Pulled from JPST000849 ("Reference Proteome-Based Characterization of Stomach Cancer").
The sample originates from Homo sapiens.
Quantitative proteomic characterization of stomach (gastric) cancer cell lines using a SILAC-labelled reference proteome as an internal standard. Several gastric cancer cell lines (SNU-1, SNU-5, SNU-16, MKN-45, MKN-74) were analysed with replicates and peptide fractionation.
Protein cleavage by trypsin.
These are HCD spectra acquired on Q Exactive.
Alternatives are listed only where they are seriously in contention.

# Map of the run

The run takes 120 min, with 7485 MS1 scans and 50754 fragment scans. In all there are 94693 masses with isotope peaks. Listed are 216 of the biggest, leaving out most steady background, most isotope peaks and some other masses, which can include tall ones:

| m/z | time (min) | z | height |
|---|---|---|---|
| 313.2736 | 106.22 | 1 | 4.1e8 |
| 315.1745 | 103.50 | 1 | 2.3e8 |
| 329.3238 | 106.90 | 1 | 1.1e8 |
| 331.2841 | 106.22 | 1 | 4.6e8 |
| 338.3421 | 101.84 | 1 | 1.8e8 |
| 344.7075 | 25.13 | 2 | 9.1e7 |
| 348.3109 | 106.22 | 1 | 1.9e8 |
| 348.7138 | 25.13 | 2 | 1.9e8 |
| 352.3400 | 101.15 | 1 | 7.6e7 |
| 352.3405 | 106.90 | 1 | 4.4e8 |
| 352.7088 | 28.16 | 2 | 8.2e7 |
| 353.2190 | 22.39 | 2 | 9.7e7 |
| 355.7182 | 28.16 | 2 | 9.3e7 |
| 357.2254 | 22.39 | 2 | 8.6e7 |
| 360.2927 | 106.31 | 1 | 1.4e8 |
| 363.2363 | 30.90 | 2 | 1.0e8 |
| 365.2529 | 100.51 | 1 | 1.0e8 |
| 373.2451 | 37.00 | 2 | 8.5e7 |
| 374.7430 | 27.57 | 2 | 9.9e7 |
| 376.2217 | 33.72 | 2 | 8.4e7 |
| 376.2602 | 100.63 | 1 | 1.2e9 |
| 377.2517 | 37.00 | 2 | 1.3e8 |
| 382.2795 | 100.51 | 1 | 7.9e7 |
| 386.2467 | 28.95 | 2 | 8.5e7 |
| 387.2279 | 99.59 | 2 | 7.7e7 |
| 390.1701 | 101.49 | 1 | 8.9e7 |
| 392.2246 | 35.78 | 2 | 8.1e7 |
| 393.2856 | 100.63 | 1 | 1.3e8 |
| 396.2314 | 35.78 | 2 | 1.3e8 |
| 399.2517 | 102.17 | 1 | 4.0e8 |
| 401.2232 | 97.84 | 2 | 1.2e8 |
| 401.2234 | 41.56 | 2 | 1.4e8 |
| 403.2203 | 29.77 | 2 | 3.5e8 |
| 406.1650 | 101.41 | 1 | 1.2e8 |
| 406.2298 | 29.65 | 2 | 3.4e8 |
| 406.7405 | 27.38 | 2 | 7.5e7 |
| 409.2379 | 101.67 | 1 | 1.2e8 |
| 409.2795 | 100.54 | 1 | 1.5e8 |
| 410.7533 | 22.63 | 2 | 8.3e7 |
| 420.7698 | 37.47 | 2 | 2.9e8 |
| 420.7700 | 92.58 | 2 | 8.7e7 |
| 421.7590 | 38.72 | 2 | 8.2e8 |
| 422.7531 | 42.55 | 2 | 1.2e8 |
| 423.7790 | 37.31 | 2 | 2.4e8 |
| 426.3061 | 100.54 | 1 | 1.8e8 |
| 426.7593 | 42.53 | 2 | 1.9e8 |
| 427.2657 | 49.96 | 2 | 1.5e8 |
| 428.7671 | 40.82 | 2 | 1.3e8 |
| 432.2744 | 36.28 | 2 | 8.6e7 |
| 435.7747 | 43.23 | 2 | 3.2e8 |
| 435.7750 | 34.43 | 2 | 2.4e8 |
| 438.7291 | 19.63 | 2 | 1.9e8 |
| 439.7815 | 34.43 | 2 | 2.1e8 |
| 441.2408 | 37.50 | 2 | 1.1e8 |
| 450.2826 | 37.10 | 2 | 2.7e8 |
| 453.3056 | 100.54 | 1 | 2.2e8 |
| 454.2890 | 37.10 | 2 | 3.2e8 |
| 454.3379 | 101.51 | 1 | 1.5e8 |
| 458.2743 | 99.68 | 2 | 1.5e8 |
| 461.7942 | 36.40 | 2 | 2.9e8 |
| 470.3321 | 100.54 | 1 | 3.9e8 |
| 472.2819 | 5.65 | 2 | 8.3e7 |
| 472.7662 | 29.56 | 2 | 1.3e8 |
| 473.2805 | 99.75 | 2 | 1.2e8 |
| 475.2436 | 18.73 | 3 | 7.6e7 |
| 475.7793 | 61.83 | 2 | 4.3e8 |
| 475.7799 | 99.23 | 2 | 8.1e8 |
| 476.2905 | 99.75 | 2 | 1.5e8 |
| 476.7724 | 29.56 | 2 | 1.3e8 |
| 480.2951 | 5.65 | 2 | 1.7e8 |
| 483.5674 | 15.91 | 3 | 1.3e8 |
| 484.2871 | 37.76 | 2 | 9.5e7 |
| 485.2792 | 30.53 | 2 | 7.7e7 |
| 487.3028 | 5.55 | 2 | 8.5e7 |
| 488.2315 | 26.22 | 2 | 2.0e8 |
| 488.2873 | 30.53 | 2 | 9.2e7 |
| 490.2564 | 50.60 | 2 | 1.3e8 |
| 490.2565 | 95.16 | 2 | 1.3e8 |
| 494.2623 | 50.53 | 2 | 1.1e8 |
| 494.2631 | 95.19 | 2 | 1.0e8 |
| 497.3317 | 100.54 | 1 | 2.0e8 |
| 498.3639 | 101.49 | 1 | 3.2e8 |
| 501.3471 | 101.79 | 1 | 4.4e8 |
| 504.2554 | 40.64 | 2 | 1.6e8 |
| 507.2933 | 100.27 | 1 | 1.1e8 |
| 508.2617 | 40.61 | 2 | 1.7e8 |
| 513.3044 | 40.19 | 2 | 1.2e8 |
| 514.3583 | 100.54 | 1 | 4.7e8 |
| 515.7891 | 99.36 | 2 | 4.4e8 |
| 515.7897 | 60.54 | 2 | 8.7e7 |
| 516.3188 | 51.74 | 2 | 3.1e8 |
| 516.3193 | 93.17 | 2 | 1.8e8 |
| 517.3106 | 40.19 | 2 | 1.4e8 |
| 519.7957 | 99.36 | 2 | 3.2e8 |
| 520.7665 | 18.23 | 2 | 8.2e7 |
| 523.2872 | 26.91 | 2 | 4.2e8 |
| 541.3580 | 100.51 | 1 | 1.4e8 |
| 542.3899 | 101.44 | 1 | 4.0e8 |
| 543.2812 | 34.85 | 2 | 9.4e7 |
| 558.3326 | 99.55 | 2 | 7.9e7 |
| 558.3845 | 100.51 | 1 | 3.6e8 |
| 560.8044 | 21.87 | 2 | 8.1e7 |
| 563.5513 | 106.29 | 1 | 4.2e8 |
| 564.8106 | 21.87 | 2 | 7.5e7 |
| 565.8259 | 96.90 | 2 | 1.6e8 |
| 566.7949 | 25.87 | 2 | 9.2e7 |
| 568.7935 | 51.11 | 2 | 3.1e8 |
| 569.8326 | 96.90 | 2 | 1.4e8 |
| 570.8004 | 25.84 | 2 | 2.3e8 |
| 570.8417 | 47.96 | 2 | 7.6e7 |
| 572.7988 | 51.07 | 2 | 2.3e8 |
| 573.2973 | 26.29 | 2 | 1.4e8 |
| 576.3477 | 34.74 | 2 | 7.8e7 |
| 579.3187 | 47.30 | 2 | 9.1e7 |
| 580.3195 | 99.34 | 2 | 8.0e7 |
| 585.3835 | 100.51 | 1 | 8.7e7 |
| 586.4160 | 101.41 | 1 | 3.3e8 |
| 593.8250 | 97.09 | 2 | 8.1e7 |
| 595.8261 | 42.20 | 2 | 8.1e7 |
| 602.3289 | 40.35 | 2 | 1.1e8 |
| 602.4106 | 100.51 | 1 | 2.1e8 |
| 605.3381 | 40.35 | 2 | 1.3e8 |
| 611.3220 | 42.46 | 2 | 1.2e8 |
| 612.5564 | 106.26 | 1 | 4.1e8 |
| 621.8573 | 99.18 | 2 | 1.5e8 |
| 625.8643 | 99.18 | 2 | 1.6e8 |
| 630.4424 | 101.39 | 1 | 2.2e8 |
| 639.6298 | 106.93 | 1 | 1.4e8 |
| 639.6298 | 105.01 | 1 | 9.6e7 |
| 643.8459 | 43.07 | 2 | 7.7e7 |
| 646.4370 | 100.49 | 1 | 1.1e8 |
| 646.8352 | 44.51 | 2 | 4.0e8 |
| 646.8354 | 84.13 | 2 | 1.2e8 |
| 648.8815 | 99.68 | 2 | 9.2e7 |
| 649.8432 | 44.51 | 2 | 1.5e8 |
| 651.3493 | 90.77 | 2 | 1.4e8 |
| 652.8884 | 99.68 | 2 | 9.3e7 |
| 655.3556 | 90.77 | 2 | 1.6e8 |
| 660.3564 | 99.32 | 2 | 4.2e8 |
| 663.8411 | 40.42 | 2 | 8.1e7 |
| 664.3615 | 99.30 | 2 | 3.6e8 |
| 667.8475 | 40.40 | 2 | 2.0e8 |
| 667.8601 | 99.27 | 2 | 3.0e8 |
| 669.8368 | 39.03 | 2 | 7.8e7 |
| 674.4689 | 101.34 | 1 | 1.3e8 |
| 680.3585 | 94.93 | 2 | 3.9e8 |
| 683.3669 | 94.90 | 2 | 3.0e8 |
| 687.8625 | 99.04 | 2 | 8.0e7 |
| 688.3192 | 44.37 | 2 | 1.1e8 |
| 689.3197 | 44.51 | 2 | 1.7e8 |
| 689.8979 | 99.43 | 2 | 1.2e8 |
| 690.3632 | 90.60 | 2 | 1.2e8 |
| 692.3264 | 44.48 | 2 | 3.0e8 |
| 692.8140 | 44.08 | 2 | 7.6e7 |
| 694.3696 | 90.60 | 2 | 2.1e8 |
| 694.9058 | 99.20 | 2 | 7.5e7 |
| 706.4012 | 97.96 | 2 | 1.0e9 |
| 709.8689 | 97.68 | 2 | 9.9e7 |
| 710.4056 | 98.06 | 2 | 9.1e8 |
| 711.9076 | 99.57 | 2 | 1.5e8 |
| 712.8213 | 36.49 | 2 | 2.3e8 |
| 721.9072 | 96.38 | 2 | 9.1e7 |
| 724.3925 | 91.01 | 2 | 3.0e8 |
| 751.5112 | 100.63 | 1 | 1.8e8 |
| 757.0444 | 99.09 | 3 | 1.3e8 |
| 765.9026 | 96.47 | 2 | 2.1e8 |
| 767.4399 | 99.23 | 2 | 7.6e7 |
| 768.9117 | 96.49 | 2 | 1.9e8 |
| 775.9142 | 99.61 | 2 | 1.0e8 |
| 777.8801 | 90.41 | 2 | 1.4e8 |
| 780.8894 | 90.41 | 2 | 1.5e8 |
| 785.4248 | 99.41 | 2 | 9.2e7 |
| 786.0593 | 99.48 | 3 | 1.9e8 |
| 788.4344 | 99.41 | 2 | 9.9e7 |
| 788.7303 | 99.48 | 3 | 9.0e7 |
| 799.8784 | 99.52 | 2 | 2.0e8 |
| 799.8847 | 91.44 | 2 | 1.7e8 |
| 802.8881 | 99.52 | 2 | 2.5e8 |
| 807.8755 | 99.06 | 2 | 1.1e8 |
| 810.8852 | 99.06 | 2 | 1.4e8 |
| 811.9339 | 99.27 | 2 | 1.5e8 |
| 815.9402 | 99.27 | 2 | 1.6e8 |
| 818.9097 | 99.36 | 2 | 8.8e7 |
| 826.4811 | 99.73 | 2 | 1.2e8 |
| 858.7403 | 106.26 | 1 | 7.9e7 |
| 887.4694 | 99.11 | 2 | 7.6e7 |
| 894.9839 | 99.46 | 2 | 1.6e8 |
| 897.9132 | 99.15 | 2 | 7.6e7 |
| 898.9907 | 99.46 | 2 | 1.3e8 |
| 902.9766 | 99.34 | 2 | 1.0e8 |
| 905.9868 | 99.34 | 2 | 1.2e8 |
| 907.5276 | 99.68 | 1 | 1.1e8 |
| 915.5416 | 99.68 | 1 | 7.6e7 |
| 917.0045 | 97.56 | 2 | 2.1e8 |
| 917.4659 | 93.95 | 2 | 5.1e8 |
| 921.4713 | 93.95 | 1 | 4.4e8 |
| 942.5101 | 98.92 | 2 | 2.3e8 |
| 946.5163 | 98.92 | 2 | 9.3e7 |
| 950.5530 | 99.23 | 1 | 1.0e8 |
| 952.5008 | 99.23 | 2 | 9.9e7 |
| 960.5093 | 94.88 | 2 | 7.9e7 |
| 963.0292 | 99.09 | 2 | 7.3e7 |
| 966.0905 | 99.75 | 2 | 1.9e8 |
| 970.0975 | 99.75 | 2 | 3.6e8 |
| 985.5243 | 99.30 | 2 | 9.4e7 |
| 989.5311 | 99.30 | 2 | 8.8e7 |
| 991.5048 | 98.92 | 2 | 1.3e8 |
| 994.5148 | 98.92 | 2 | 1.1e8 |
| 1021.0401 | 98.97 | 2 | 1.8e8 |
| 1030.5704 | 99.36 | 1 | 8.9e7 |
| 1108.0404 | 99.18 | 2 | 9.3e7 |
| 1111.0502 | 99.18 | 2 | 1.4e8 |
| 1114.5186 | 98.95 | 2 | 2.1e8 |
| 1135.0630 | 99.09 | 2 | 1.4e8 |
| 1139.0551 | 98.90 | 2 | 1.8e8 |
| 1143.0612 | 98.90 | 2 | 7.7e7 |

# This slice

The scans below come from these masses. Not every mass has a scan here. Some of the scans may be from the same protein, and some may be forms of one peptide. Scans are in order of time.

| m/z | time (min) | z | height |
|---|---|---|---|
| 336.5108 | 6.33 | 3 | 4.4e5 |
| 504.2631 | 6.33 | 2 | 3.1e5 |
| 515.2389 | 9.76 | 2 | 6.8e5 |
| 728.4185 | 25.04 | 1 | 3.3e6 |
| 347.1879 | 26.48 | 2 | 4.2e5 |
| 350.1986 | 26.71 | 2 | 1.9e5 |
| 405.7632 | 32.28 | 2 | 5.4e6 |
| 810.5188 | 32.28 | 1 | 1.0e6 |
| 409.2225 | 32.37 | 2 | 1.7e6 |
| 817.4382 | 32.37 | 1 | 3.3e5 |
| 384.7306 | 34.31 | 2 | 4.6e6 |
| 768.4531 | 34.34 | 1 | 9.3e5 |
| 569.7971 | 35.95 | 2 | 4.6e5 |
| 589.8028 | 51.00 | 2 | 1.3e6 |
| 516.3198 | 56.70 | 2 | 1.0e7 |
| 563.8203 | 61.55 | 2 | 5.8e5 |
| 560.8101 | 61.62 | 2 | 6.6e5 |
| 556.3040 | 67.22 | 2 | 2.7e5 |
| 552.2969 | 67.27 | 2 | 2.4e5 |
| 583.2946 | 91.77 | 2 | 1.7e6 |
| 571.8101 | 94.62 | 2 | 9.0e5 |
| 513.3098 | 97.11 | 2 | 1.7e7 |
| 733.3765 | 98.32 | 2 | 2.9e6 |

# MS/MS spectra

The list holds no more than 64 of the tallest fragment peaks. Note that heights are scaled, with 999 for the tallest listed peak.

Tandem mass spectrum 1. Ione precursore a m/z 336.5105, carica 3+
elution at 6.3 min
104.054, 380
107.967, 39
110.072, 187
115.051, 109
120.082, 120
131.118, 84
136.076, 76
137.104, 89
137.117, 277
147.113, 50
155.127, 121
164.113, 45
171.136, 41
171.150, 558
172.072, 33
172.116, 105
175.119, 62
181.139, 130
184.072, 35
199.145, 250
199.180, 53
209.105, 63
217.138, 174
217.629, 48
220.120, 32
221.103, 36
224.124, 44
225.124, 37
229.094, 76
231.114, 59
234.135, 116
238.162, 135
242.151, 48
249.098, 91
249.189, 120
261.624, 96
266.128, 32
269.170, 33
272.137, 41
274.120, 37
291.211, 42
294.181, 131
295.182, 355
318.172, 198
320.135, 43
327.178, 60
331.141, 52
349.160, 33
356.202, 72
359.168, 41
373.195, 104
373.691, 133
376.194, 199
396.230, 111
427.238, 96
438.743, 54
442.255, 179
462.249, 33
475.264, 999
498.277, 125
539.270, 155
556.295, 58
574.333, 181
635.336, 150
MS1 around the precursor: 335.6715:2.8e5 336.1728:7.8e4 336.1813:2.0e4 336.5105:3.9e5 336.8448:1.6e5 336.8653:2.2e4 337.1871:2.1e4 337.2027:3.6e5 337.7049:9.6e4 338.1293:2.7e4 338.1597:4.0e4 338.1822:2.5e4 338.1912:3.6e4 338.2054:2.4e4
Ions assigned: 104.05 is imm(M); 110.07 is imm(H); 137.12 is y1-H2O; 155.13 is y1; 217.14 is a2; 269.17 is y2; 318.17 is y6++; 356.20 is y3; 373.20 is b3; 373.69 is y7-NH3++; 427.24 is y4; 438.74 is y8++; 498.28 is y5; 635.34 is y6
Call: MLQHAASNK[+8.0142] (confidence 99%)
Protein: Ras GTPase-activating-like protein IQGAP1 (IQGAP1, P46940)

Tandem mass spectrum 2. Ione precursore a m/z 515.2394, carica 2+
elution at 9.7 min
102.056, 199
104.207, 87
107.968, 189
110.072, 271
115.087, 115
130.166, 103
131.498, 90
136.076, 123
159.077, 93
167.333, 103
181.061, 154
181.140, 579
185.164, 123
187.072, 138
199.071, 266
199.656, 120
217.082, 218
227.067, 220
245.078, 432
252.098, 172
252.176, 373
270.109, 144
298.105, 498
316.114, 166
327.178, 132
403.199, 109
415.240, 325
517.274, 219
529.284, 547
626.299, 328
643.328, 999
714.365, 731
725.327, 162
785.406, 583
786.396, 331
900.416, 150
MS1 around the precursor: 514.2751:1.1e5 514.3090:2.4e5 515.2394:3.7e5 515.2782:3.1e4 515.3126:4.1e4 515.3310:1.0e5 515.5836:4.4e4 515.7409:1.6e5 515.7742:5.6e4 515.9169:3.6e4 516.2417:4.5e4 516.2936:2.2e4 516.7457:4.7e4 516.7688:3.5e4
Ions assigned: 102.06 is a1; 136.08 is imm(Y); 159.08 is DA-CO internal; 181.14 is y1; 187.07 is DA internal; 217.08 is a2; 227.07 is b2-H2O; 245.08 is b2; 252.18 is y2; 298.11 is b3-H2O; 316.11 is b3; 415.24 is y3; 529.28 is y4; 626.30 is y5-NH3; 643.33 is y5; 714.37 is y6; 785.41 is y7
Call: EDAANNYAR[+6.0201] (confidence 99%)
Protein: Tubulin alpha-1B chain (TUBA1B, P68363) (or a close relative)

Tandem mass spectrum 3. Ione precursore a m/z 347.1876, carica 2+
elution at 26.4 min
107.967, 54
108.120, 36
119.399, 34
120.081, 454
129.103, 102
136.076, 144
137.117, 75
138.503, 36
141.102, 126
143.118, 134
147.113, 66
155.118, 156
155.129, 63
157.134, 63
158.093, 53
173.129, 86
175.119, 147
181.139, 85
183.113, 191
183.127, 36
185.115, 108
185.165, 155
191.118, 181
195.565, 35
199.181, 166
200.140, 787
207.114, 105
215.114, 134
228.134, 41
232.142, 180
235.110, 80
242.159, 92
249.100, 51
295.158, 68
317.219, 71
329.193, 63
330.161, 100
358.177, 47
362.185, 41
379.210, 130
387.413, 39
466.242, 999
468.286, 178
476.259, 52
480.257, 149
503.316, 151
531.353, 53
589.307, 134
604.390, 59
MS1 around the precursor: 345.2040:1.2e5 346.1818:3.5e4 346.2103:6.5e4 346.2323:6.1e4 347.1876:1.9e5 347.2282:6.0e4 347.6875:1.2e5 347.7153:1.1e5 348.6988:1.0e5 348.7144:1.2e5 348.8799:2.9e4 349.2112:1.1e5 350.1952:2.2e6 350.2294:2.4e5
Ions assigned: 120.08 is imm(F); 158.09 is y1-NH3; 175.12 is y1; 200.14 is a3; 207.11 is SF-CO internal; 215.11 is y2-NH3; 228.13 is b3; 232.14 is y2; 235.11 is SF internal; 362.19 is y3-NH3; 379.21 is y3; 466.24 is y4
Call: GGISFGR (confidence 90%)
Protein: Astrotactin-2 (ASTN2, O75129)

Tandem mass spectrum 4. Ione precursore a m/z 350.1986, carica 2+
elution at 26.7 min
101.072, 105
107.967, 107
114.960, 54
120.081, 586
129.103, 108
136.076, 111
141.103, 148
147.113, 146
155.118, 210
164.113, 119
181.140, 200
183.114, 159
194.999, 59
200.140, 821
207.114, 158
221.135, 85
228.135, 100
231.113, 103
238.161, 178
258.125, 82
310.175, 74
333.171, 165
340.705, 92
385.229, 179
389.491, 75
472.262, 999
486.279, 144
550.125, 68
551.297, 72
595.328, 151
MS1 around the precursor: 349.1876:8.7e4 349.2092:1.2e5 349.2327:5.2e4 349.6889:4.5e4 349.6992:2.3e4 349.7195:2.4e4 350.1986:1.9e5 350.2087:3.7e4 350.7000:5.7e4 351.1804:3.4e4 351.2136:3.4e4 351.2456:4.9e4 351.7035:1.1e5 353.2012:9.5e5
Against scan 3, the neutral mass is about 6.02 Da heavier. Shared peaks include that scan's b3. Shifted by that mass: scan 3's y1 to 181.14, y2 to 238.16, y3 to 385.23, y4 to 472.26.
Ions assigned: 120.08 is imm(F); 164.11 is y1-NH3; 181.14 is y1; 200.14 is a3; 221.14 is y2-NH3; 228.14 is b3; 238.16 is y2; 385.23 is y3; 472.26 is y4
Call: GGISFGR[+6.0201] (confidence 98%)
Protein: Astrotactin-2 (ASTN2, O75129)

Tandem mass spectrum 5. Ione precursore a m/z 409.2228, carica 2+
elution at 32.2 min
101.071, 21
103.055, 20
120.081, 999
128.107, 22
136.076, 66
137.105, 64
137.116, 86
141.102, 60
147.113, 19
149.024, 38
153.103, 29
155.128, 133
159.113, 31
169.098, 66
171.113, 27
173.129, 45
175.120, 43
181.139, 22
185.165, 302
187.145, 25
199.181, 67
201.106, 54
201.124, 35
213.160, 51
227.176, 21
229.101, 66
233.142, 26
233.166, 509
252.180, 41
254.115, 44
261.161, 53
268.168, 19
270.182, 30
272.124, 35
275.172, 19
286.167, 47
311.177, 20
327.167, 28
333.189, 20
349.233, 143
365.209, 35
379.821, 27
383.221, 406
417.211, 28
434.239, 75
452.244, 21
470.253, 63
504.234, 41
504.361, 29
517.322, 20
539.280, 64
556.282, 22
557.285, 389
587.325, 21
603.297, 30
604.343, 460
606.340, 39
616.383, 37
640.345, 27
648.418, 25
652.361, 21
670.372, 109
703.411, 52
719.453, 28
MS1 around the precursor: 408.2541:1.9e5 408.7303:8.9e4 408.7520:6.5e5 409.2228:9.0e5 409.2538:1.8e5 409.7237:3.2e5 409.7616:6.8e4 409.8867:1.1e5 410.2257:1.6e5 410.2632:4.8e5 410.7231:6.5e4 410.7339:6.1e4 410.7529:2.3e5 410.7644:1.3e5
Ions assigned: 120.08 is imm(F); 137.12 is y1-H2O; 155.13 is y1; 173.13 is IS-CO internal; 201.11 is PM-CO internal; 201.12 is IS internal; 229.10 is PM internal; 233.17 is a2; 254.12 is SSP-H2O internal; 261.16 is b2; 272.12 is SSP internal; 286.17 is y2; 365.21 is y3-H2O; 383.22 is y3; 417.21 is b4-H2O; 452.24 is y4-H2O; 470.25 is y4; 539.28 is y5-H2O; 557.29 is y5; 652.36 is y6-H2O; 670.37 is y6
Call: FISSPMK[+8.0142] (confidence 99%)
Protein: Cation-independent mannose-6-phosphate receptor (IGF2R, P11717)

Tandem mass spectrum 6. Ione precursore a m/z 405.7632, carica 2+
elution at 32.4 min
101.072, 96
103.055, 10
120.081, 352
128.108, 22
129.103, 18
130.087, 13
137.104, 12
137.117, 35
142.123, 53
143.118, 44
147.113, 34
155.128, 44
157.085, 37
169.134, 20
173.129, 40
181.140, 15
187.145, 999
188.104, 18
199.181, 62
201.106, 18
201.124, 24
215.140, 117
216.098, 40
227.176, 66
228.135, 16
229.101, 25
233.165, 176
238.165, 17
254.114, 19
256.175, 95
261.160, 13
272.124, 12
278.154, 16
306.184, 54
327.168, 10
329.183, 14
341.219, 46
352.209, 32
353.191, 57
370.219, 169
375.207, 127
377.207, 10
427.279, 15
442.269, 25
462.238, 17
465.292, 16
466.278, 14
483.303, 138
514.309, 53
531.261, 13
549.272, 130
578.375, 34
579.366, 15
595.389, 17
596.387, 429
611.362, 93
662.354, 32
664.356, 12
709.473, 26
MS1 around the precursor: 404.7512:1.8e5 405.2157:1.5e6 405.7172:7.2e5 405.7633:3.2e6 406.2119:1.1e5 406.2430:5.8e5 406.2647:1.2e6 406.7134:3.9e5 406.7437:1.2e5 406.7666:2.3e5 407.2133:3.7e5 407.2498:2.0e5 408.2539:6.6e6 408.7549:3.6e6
Ions assigned: 137.12 is y1-H2O; 155.13 is y1; 187.15 is a2; 188.10 is NT-CO internal; 199.18 is IL-CO internal; 215.14 is b2; 216.10 is NT internal; 227.18 is IL internal; 228.14 is LN internal; 238.17 is y2-H2O; 256.18 is y2; 329.18 is LNT internal; 341.22 is LLN internal; 352.21 is y3-H2O; 353.19 is y3-NH3; 370.22 is y3; 442.27 is LLNT internal; 465.29 is y4-H2O; 466.28 is y4-NH3; 483.30 is y4; 578.38 is y5-H2O; 579.37 is y5-NH3; 596.39 is y5; 709.47 is y6
Call: TILLNTK[+8.0142] (confidence 99%)
Protein: Ras GTPase-activating-like protein IQGAP1 (IQGAP1, P46940)

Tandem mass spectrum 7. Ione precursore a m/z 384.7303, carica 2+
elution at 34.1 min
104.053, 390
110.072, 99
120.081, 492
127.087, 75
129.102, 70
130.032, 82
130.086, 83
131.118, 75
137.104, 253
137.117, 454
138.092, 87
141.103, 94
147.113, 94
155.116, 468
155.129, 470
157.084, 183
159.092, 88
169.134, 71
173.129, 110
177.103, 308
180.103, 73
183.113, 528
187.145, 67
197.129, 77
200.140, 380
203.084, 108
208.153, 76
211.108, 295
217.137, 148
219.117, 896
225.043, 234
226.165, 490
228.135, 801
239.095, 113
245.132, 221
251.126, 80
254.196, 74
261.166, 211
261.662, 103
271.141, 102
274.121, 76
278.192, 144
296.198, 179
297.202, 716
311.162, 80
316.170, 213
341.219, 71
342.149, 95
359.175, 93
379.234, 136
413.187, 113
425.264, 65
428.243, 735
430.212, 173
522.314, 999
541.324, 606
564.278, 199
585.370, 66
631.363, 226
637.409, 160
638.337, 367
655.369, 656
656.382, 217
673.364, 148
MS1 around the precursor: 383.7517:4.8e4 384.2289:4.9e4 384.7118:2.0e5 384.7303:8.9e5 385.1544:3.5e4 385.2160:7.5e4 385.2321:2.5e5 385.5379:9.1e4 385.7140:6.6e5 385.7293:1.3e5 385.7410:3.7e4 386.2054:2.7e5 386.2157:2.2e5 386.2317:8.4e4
Ions assigned: 104.05 is imm(M); 137.12 is y1-H2O; 155.13 is y1; 200.14 is a2; 208.15 is y2-H2O; 211.11 is b2-NH3; 226.17 is y2; 228.14 is b2; 274.12 is MAA internal; 297.20 is y3; 316.17 is IMA internal; 341.22 is b3; 359.18 is NIM internal; 428.24 is y4; 430.21 is NIMA internal; 541.32 is y5; 638.34 is y6-NH3; 655.37 is y6
Call: LNIMAAK[+8.0142] (confidence 99%)
Protein: Catenin alpha-1 (CTNNA1, P35221)

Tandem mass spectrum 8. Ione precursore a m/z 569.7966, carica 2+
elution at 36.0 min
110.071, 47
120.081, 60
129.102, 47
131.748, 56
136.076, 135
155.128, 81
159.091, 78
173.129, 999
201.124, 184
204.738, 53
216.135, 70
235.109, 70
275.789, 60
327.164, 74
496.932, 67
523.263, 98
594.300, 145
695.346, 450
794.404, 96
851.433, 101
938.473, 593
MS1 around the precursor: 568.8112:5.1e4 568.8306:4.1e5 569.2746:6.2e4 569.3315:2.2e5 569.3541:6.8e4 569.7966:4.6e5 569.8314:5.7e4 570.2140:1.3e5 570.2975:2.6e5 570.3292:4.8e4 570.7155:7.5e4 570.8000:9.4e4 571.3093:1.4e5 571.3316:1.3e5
Ions assigned: 136.08 is imm(Y); 173.13 is a2; 201.12 is b2; 235.11 is AY internal; 327.16 is b4-H2O; 523.26 is y4; 594.30 is y5; 695.35 is y6; 794.40 is y7; 851.43 is y8; 938.47 is y9
Call: SISGVTAAYNR (confidence 99%)
Protein: Ras GTPase-activating-like protein IQGAP1 (IQGAP1, P46940)

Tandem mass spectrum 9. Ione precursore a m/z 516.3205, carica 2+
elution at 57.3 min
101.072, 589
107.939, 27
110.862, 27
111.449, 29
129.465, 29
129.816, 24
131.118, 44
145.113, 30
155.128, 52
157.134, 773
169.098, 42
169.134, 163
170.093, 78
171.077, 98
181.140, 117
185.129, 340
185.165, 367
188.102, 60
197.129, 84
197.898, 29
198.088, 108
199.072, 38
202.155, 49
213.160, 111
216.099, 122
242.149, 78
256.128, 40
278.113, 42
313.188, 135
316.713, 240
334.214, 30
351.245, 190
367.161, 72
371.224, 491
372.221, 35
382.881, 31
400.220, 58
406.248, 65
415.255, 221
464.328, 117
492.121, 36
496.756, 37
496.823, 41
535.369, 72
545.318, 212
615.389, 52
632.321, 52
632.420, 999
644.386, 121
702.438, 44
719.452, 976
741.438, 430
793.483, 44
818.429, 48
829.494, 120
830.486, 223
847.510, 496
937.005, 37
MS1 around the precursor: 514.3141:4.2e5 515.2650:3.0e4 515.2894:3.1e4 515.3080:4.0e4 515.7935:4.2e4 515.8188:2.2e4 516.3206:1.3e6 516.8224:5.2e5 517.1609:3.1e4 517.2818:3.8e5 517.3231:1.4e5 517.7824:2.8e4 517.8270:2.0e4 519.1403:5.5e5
Ions assigned: 101.07 is imm(Q); 157.13 is a2; 169.10 is PA internal; 181.14 is y1; 185.13 is b2; 188.10 is QS-CO internal; 198.09 is QS-H2O internal; 216.10 is QS internal; 242.15 is LQ internal; 256.13 is SPA internal; 313.19 is b3; 316.71 is y6++; 351.25 is y3; 400.22 is b4; 415.26 is y8-H2O++; 464.33 is y4; 535.37 is y5; 615.39 is y6-NH3; 632.42 is y6; 719.45 is y7; 829.49 is y8-H2O; 830.49 is y8-NH3; 847.51 is y8
Call: ALQSPALGLR[+6.0201] (confidence 99%)
Protein: Ras GTPase-activating-like protein IQGAP1 (IQGAP1, P46940)

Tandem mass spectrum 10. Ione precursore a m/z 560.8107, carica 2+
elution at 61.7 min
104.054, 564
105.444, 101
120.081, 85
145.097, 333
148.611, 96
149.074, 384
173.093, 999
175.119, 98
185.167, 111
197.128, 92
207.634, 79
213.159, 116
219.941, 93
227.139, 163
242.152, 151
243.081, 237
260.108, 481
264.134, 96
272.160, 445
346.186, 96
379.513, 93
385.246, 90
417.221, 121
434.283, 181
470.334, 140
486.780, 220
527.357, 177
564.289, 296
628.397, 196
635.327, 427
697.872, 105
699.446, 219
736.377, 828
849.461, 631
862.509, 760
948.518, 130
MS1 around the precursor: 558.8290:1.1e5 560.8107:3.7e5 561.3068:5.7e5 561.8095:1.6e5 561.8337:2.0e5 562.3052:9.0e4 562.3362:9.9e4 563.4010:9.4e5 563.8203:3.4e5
Ions assigned: 120.08 is imm(F); 145.10 is a2; 173.09 is b2; 175.12 is y1; 185.17 is VL-CO internal; 213.16 is VL internal; 272.16 is b3; 346.19 is y3; 385.25 is b4; 417.22 is y4; 564.29 is y5; 635.33 is y6; 736.38 is y7; 849.46 is y8; 948.52 is y9
Call: TAVLTAFANGR (confidence 99%)
Protein: Actin-like protein 6A (ACTL6A, O96019) (or a close relative)

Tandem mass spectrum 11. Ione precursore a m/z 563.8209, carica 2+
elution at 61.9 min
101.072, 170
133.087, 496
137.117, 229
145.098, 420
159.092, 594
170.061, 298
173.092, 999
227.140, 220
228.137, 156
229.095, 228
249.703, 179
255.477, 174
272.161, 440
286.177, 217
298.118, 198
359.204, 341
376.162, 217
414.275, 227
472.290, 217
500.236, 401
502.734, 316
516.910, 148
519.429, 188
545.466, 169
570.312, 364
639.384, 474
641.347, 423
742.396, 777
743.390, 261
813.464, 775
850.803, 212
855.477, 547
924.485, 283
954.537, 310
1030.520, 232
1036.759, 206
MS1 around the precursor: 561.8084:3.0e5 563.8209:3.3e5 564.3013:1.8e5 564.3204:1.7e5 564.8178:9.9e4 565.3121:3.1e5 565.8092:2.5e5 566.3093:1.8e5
Relative to scan 10, the neutral mass is about 6.02 Da heavier. The peaks in common include scan 10's b2 and b3. Moved by the same mass: that scan's y5 to 570.31, y6 to 641.35, y7 to 742.40, y8 to 855.48, y9 to 954.54.
Ions assigned: 145.10 is a2; 173.09 is b2; 272.16 is b3; 286.18 is LTA internal; 570.31 is y5; 641.35 is y6; 742.40 is y7; 855.48 is y8; 954.54 is y9
Call: TAVLTAFANGR[+6.0201] (confidence 99%)
Protein: Actin-like protein 6A (ACTL6A, O96019) (or a close relative)

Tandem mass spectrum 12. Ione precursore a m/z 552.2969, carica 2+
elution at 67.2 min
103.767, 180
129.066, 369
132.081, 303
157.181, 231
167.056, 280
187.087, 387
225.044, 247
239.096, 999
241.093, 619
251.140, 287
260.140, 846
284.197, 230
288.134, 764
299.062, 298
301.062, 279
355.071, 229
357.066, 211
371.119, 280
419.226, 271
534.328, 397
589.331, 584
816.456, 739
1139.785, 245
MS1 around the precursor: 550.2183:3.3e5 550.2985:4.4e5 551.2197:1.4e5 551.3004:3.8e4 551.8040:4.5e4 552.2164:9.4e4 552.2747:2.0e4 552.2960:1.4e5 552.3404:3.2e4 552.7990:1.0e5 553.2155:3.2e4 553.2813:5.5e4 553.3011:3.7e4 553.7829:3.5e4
Ions assigned: 260.14 is a2; 284.20 is LGL internal; 288.13 is b2; 419.23 is y4; 589.33 is y6; 816.46 is y8
Call: TWNLGLSNAK (confidence 90%)
Protein: Cation-independent mannose-6-phosphate receptor (IGF2R, P11717)

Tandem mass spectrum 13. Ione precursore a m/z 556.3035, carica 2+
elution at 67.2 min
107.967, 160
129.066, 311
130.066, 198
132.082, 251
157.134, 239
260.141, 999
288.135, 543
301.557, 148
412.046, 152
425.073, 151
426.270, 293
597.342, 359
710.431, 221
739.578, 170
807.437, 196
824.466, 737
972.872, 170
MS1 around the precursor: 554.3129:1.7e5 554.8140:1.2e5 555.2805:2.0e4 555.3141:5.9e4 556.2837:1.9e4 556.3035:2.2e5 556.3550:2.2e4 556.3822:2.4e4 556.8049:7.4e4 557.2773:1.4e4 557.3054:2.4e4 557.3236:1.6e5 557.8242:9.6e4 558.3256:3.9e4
Against scan 12, this peptide measures about 8.01 Da heavier. Recurring here: that scan's b2. Shifted by that mass: that scan's y6 to 597.34, y8 to 824.47.
Ions assigned: 260.14 is a2; 288.14 is b2; 597.34 is y6; 710.43 is y7; 807.44 is y8-NH3; 824.47 is y8
Call: TWNLGLSNAK[+8.0142] (confidence 85%)
Protein: Cation-independent mannose-6-phosphate receptor (IGF2R, P11717)

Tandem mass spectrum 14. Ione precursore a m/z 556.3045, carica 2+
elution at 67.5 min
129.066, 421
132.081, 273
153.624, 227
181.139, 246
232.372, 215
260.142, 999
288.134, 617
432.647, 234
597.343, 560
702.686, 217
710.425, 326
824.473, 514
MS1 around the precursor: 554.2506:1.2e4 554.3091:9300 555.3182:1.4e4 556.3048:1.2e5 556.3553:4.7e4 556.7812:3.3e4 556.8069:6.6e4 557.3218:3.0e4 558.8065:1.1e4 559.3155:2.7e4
The same precursor as scan 13 and at about the same time. Shared peaks include that scan's b2, y6, y7 and y8.
Ions assigned: 260.14 is a2; 288.13 is b2; 597.34 is y6; 710.43 is y7; 824.47 is y8
Call: TWNLGLSNAK[+8.0142] (confidence 85%)
Protein: Cation-independent mannose-6-phosphate receptor (IGF2R, P11717)

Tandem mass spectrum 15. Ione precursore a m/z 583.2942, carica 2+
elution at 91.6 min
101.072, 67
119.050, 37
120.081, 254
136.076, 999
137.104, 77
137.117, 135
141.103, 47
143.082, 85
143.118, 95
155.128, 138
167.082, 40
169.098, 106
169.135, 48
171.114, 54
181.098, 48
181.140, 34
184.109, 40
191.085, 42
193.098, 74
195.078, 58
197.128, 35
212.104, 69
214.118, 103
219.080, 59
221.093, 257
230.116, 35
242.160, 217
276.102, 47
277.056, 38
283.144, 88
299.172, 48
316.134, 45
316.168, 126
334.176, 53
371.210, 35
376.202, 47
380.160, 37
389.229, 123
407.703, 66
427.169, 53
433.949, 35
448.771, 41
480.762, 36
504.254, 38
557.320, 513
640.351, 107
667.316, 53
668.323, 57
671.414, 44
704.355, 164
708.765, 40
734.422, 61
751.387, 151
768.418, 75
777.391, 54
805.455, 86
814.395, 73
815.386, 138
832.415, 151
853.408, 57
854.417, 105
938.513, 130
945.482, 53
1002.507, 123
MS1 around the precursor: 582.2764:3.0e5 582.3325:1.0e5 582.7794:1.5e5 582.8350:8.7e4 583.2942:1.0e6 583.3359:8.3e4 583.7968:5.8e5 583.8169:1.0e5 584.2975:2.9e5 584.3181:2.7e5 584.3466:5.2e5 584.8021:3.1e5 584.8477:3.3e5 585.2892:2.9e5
Ions assigned: 101.07 is imm(Q); 120.08 is imm(F); 136.08 is imm(Y); 137.12 is y1-H2O; 141.10 is PA-CO internal; 143.12 is GI-CO internal; 155.13 is y1; 169.10 is PA internal; 171.11 is GI internal; 193.10 is a2; 221.09 is b2; 242.16 is y2; 276.10 is QM[+15.9949] internal; 299.17 is GIQ internal; 316.13 is M[+15.9949]PA internal; 316.17 is b3-H2O; 334.18 is b3; 389.23 is y3; 407.70 is y7-H2O++; 557.32 is y5; 704.36 is y6; 768.42 is y7-CH4SO; 814.40 is y7-H2O; 815.39 is y7-NH3; 832.42 is y7
Call: YGIQM[+15.9949]PAFSK[+8.0142] (confidence 99%)
Protein: Ras GTPase-activating-like protein IQGAP1 (IQGAP1, P46940)

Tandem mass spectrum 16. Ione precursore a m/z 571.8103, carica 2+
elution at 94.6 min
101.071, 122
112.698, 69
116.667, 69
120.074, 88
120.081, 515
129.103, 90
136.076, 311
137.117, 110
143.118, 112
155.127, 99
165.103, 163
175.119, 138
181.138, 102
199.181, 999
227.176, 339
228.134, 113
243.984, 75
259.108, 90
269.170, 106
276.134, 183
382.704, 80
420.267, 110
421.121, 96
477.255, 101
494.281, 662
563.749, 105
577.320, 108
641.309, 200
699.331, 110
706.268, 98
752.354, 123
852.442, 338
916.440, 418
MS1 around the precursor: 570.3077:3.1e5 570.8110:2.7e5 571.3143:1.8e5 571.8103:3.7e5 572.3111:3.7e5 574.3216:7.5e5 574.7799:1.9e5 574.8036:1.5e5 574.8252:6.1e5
Ions assigned: 101.07 is imm(Q); 120.08 is imm(F); 137.12 is y1-H2O; 155.13 is y1; 199.18 is a2; 227.18 is b2; 269.17 is y2; 276.13 is FQ internal; 477.26 is y4-NH3; 494.28 is y4; 577.32 is y5-CH4SO; 641.31 is y5; 752.35 is y6-NH3; 852.44 is y7-CH4SO; 916.44 is y7
Call: LIFQM[+15.9949]PQNK[+8.0142] (confidence 99%)
Protein: Ras GTPase-activating-like protein IQGAP1 (IQGAP1, P46940) (or a close relative)

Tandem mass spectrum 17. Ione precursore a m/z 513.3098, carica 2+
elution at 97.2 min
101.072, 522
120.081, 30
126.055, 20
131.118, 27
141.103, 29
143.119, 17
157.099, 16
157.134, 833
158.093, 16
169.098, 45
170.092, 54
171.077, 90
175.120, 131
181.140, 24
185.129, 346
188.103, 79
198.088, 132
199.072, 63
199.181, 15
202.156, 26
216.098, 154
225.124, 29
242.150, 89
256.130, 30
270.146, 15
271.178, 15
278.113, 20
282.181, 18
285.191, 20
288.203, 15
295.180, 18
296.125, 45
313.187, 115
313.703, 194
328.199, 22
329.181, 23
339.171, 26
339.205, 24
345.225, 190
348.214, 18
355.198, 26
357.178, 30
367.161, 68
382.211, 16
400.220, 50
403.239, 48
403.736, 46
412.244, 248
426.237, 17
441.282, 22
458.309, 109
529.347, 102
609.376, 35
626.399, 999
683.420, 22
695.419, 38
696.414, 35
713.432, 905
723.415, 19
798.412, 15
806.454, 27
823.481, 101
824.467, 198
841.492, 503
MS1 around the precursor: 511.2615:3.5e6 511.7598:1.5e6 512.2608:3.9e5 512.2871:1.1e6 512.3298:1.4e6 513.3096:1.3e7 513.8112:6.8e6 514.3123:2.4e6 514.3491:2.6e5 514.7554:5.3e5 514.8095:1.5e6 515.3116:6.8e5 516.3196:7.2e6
Compared with scan 9, the neutral mass is about 6.02 Da lighter. Recurring here: that scan's b2, b3 and b4. Shifted by that mass: scan 9's y1 to 175.12, y3 to 345.23, y4 to 458.31, y5 to 529.35, y6 to 626.40.
Ions assigned: 101.07 is imm(Q); 141.10 is PA-CO internal; 157.13 is a2; 158.09 is y1-NH3; 169.10 is PA internal; 175.12 is y1; 185.13 is b2; 188.10 is QS-CO internal; 198.09 is QS-H2O internal; 216.10 is QS internal; 242.15 is LQ internal; 256.13 is SPA internal; 271.18 is y2-NH3; 282.18 is PAL internal; 285.19 is a3; 288.20 is y2; 295.18 is b3-H2O; 313.19 is b3; 313.70 is y6++; 328.20 is y3-NH3; 329.18 is LQS internal; 339.21 is PALG internal; 345.23 is y3; 348.21 is y7-H2O++; 382.21 is b4-H2O; 400.22 is b4; 412.24 is y8-H2O++; 426.24 is LQSP internal; 441.28 is y4-NH3; 458.31 is y4; 529.35 is y5; 609.38 is y6-NH3; 626.40 is y6; 695.42 is y7-H2O; 713.43 is y7; 823.48 is y8-H2O; 824.47 is y8-NH3; 841.49 is y8
Call: ALQSPALGLR (confidence 99%)
Protein: Ras GTPase-activating-like protein IQGAP1 (IQGAP1, P46940)

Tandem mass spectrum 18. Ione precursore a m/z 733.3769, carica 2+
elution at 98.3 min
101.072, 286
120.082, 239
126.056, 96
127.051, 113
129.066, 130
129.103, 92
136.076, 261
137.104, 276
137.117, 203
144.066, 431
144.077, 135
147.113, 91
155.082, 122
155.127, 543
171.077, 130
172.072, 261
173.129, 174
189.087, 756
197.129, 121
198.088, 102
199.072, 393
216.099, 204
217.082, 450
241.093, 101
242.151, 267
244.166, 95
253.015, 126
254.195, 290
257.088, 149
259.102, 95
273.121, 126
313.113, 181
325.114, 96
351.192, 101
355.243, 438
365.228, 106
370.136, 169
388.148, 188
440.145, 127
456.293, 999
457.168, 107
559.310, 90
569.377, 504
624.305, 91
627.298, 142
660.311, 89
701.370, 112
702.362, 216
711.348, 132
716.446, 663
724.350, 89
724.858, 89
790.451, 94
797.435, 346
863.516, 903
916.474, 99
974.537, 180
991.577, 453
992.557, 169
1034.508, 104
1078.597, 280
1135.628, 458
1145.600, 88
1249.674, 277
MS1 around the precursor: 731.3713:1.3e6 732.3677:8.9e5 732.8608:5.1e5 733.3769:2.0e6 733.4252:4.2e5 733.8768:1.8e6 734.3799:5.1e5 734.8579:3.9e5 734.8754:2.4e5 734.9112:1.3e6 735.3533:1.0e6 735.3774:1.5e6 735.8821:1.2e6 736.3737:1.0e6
Ions assigned: 101.07 is imm(Q); 120.08 is imm(F); 137.12 is y1-H2O; 144.08 is NG-CO internal; 155.13 is y1; 172.07 is NG internal; 189.09 is a2; 198.09 is TN-H2O internal; 199.07 is b2-H2O; 216.10 is TN internal; 217.08 is b2; 254.20 is y2; 273.12 is TNG internal; 313.11 is b3-H2O; 355.24 is y3; 370.14 is b4-H2O; 388.15 is b4; 456.29 is y4; 457.17 is b5-H2O; 559.31 is y10-H2O++; 569.38 is y5; 716.45 is y6; 724.86 is prec-NH3++; 863.52 is y7; 991.58 is y8; 1078.60 is y9; 1135.63 is y10; 1249.67 is y11
Call: DTNGSQFFITTVK[+8.0142] (confidence 99%)
Protein: Peptidyl-prolyl cis-trans isomerase B (PPIB, P23284)

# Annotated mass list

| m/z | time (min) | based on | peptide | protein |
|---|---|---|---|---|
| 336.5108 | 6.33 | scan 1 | MLQHAASNK[+8.0142] | IQGAP1 |
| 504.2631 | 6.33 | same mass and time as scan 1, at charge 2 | MLQHAASNK[+8.0142] | IQGAP1 |
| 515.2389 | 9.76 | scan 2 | EDAANNYAR[+6.0201] | TUBA1B (or a close relative) |
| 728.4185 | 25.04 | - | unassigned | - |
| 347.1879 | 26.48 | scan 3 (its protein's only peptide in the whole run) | GGISFGR | ASTN2 (rests on one peptide) |
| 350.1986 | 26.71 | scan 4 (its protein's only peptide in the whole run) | GGISFGR[+6.0201] | ASTN2 (rests on one peptide) |
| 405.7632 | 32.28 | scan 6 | TILLNTK[+8.0142] | IQGAP1 |
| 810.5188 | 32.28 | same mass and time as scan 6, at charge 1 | TILLNTK[+8.0142] | IQGAP1 |
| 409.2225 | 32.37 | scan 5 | FISSPMK[+8.0142] | IGF2R |
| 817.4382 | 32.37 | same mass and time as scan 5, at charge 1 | FISSPMK[+8.0142] | IGF2R |
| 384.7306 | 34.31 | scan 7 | LNIMAAK[+8.0142] | CTNNA1 |
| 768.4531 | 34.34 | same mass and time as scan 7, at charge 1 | LNIMAAK[+8.0142] | CTNNA1 |
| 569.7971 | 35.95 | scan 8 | SISGVTAAYNR | IQGAP1 |
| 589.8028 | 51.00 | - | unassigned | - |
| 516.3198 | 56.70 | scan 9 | ALQSPALGLR[+6.0201] | IQGAP1 |
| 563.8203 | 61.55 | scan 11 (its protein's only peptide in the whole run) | TAVLTAFANGR[+6.0201] | ACTL6A (or a close relative) (rests on one peptide) |
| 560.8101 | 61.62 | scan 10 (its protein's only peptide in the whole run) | TAVLTAFANGR | ACTL6A (or a close relative) (rests on one peptide) |
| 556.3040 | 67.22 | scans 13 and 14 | TWNLGLSNAK[+8.0142] | IGF2R |
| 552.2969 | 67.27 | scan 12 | TWNLGLSNAK | IGF2R |
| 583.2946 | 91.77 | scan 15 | YGIQM[+15.9949]PAFSK[+8.0142] | IQGAP1 |
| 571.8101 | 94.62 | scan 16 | LIFQM[+15.9949]PQNK[+8.0142] | IQGAP1 (or a close relative) |
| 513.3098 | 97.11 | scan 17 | ALQSPALGLR | IQGAP1 |
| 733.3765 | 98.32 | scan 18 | DTNGSQFFITTVK[+8.0142] | PPIB |

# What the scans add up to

- Scans 1, 6, 8, 9, 15, 16 and 17: 6 peptides of Ras GTPase-activating-like protein IQGAP1 (IQGAP1, P46940). These scans cover residues 192-201, 327-336, 728-738, 989-997, 1231-1239 and 1383-1389 of its 1657 residues. 1 of the peptides could also come from a close relative.
- Scans 5, 12, 13 and 14: 2 peptides of Cation-independent mannose-6-phosphate receptor (IGF2R, P11717). These scans cover residues 551-557 and 688-697 of its 2491 residues.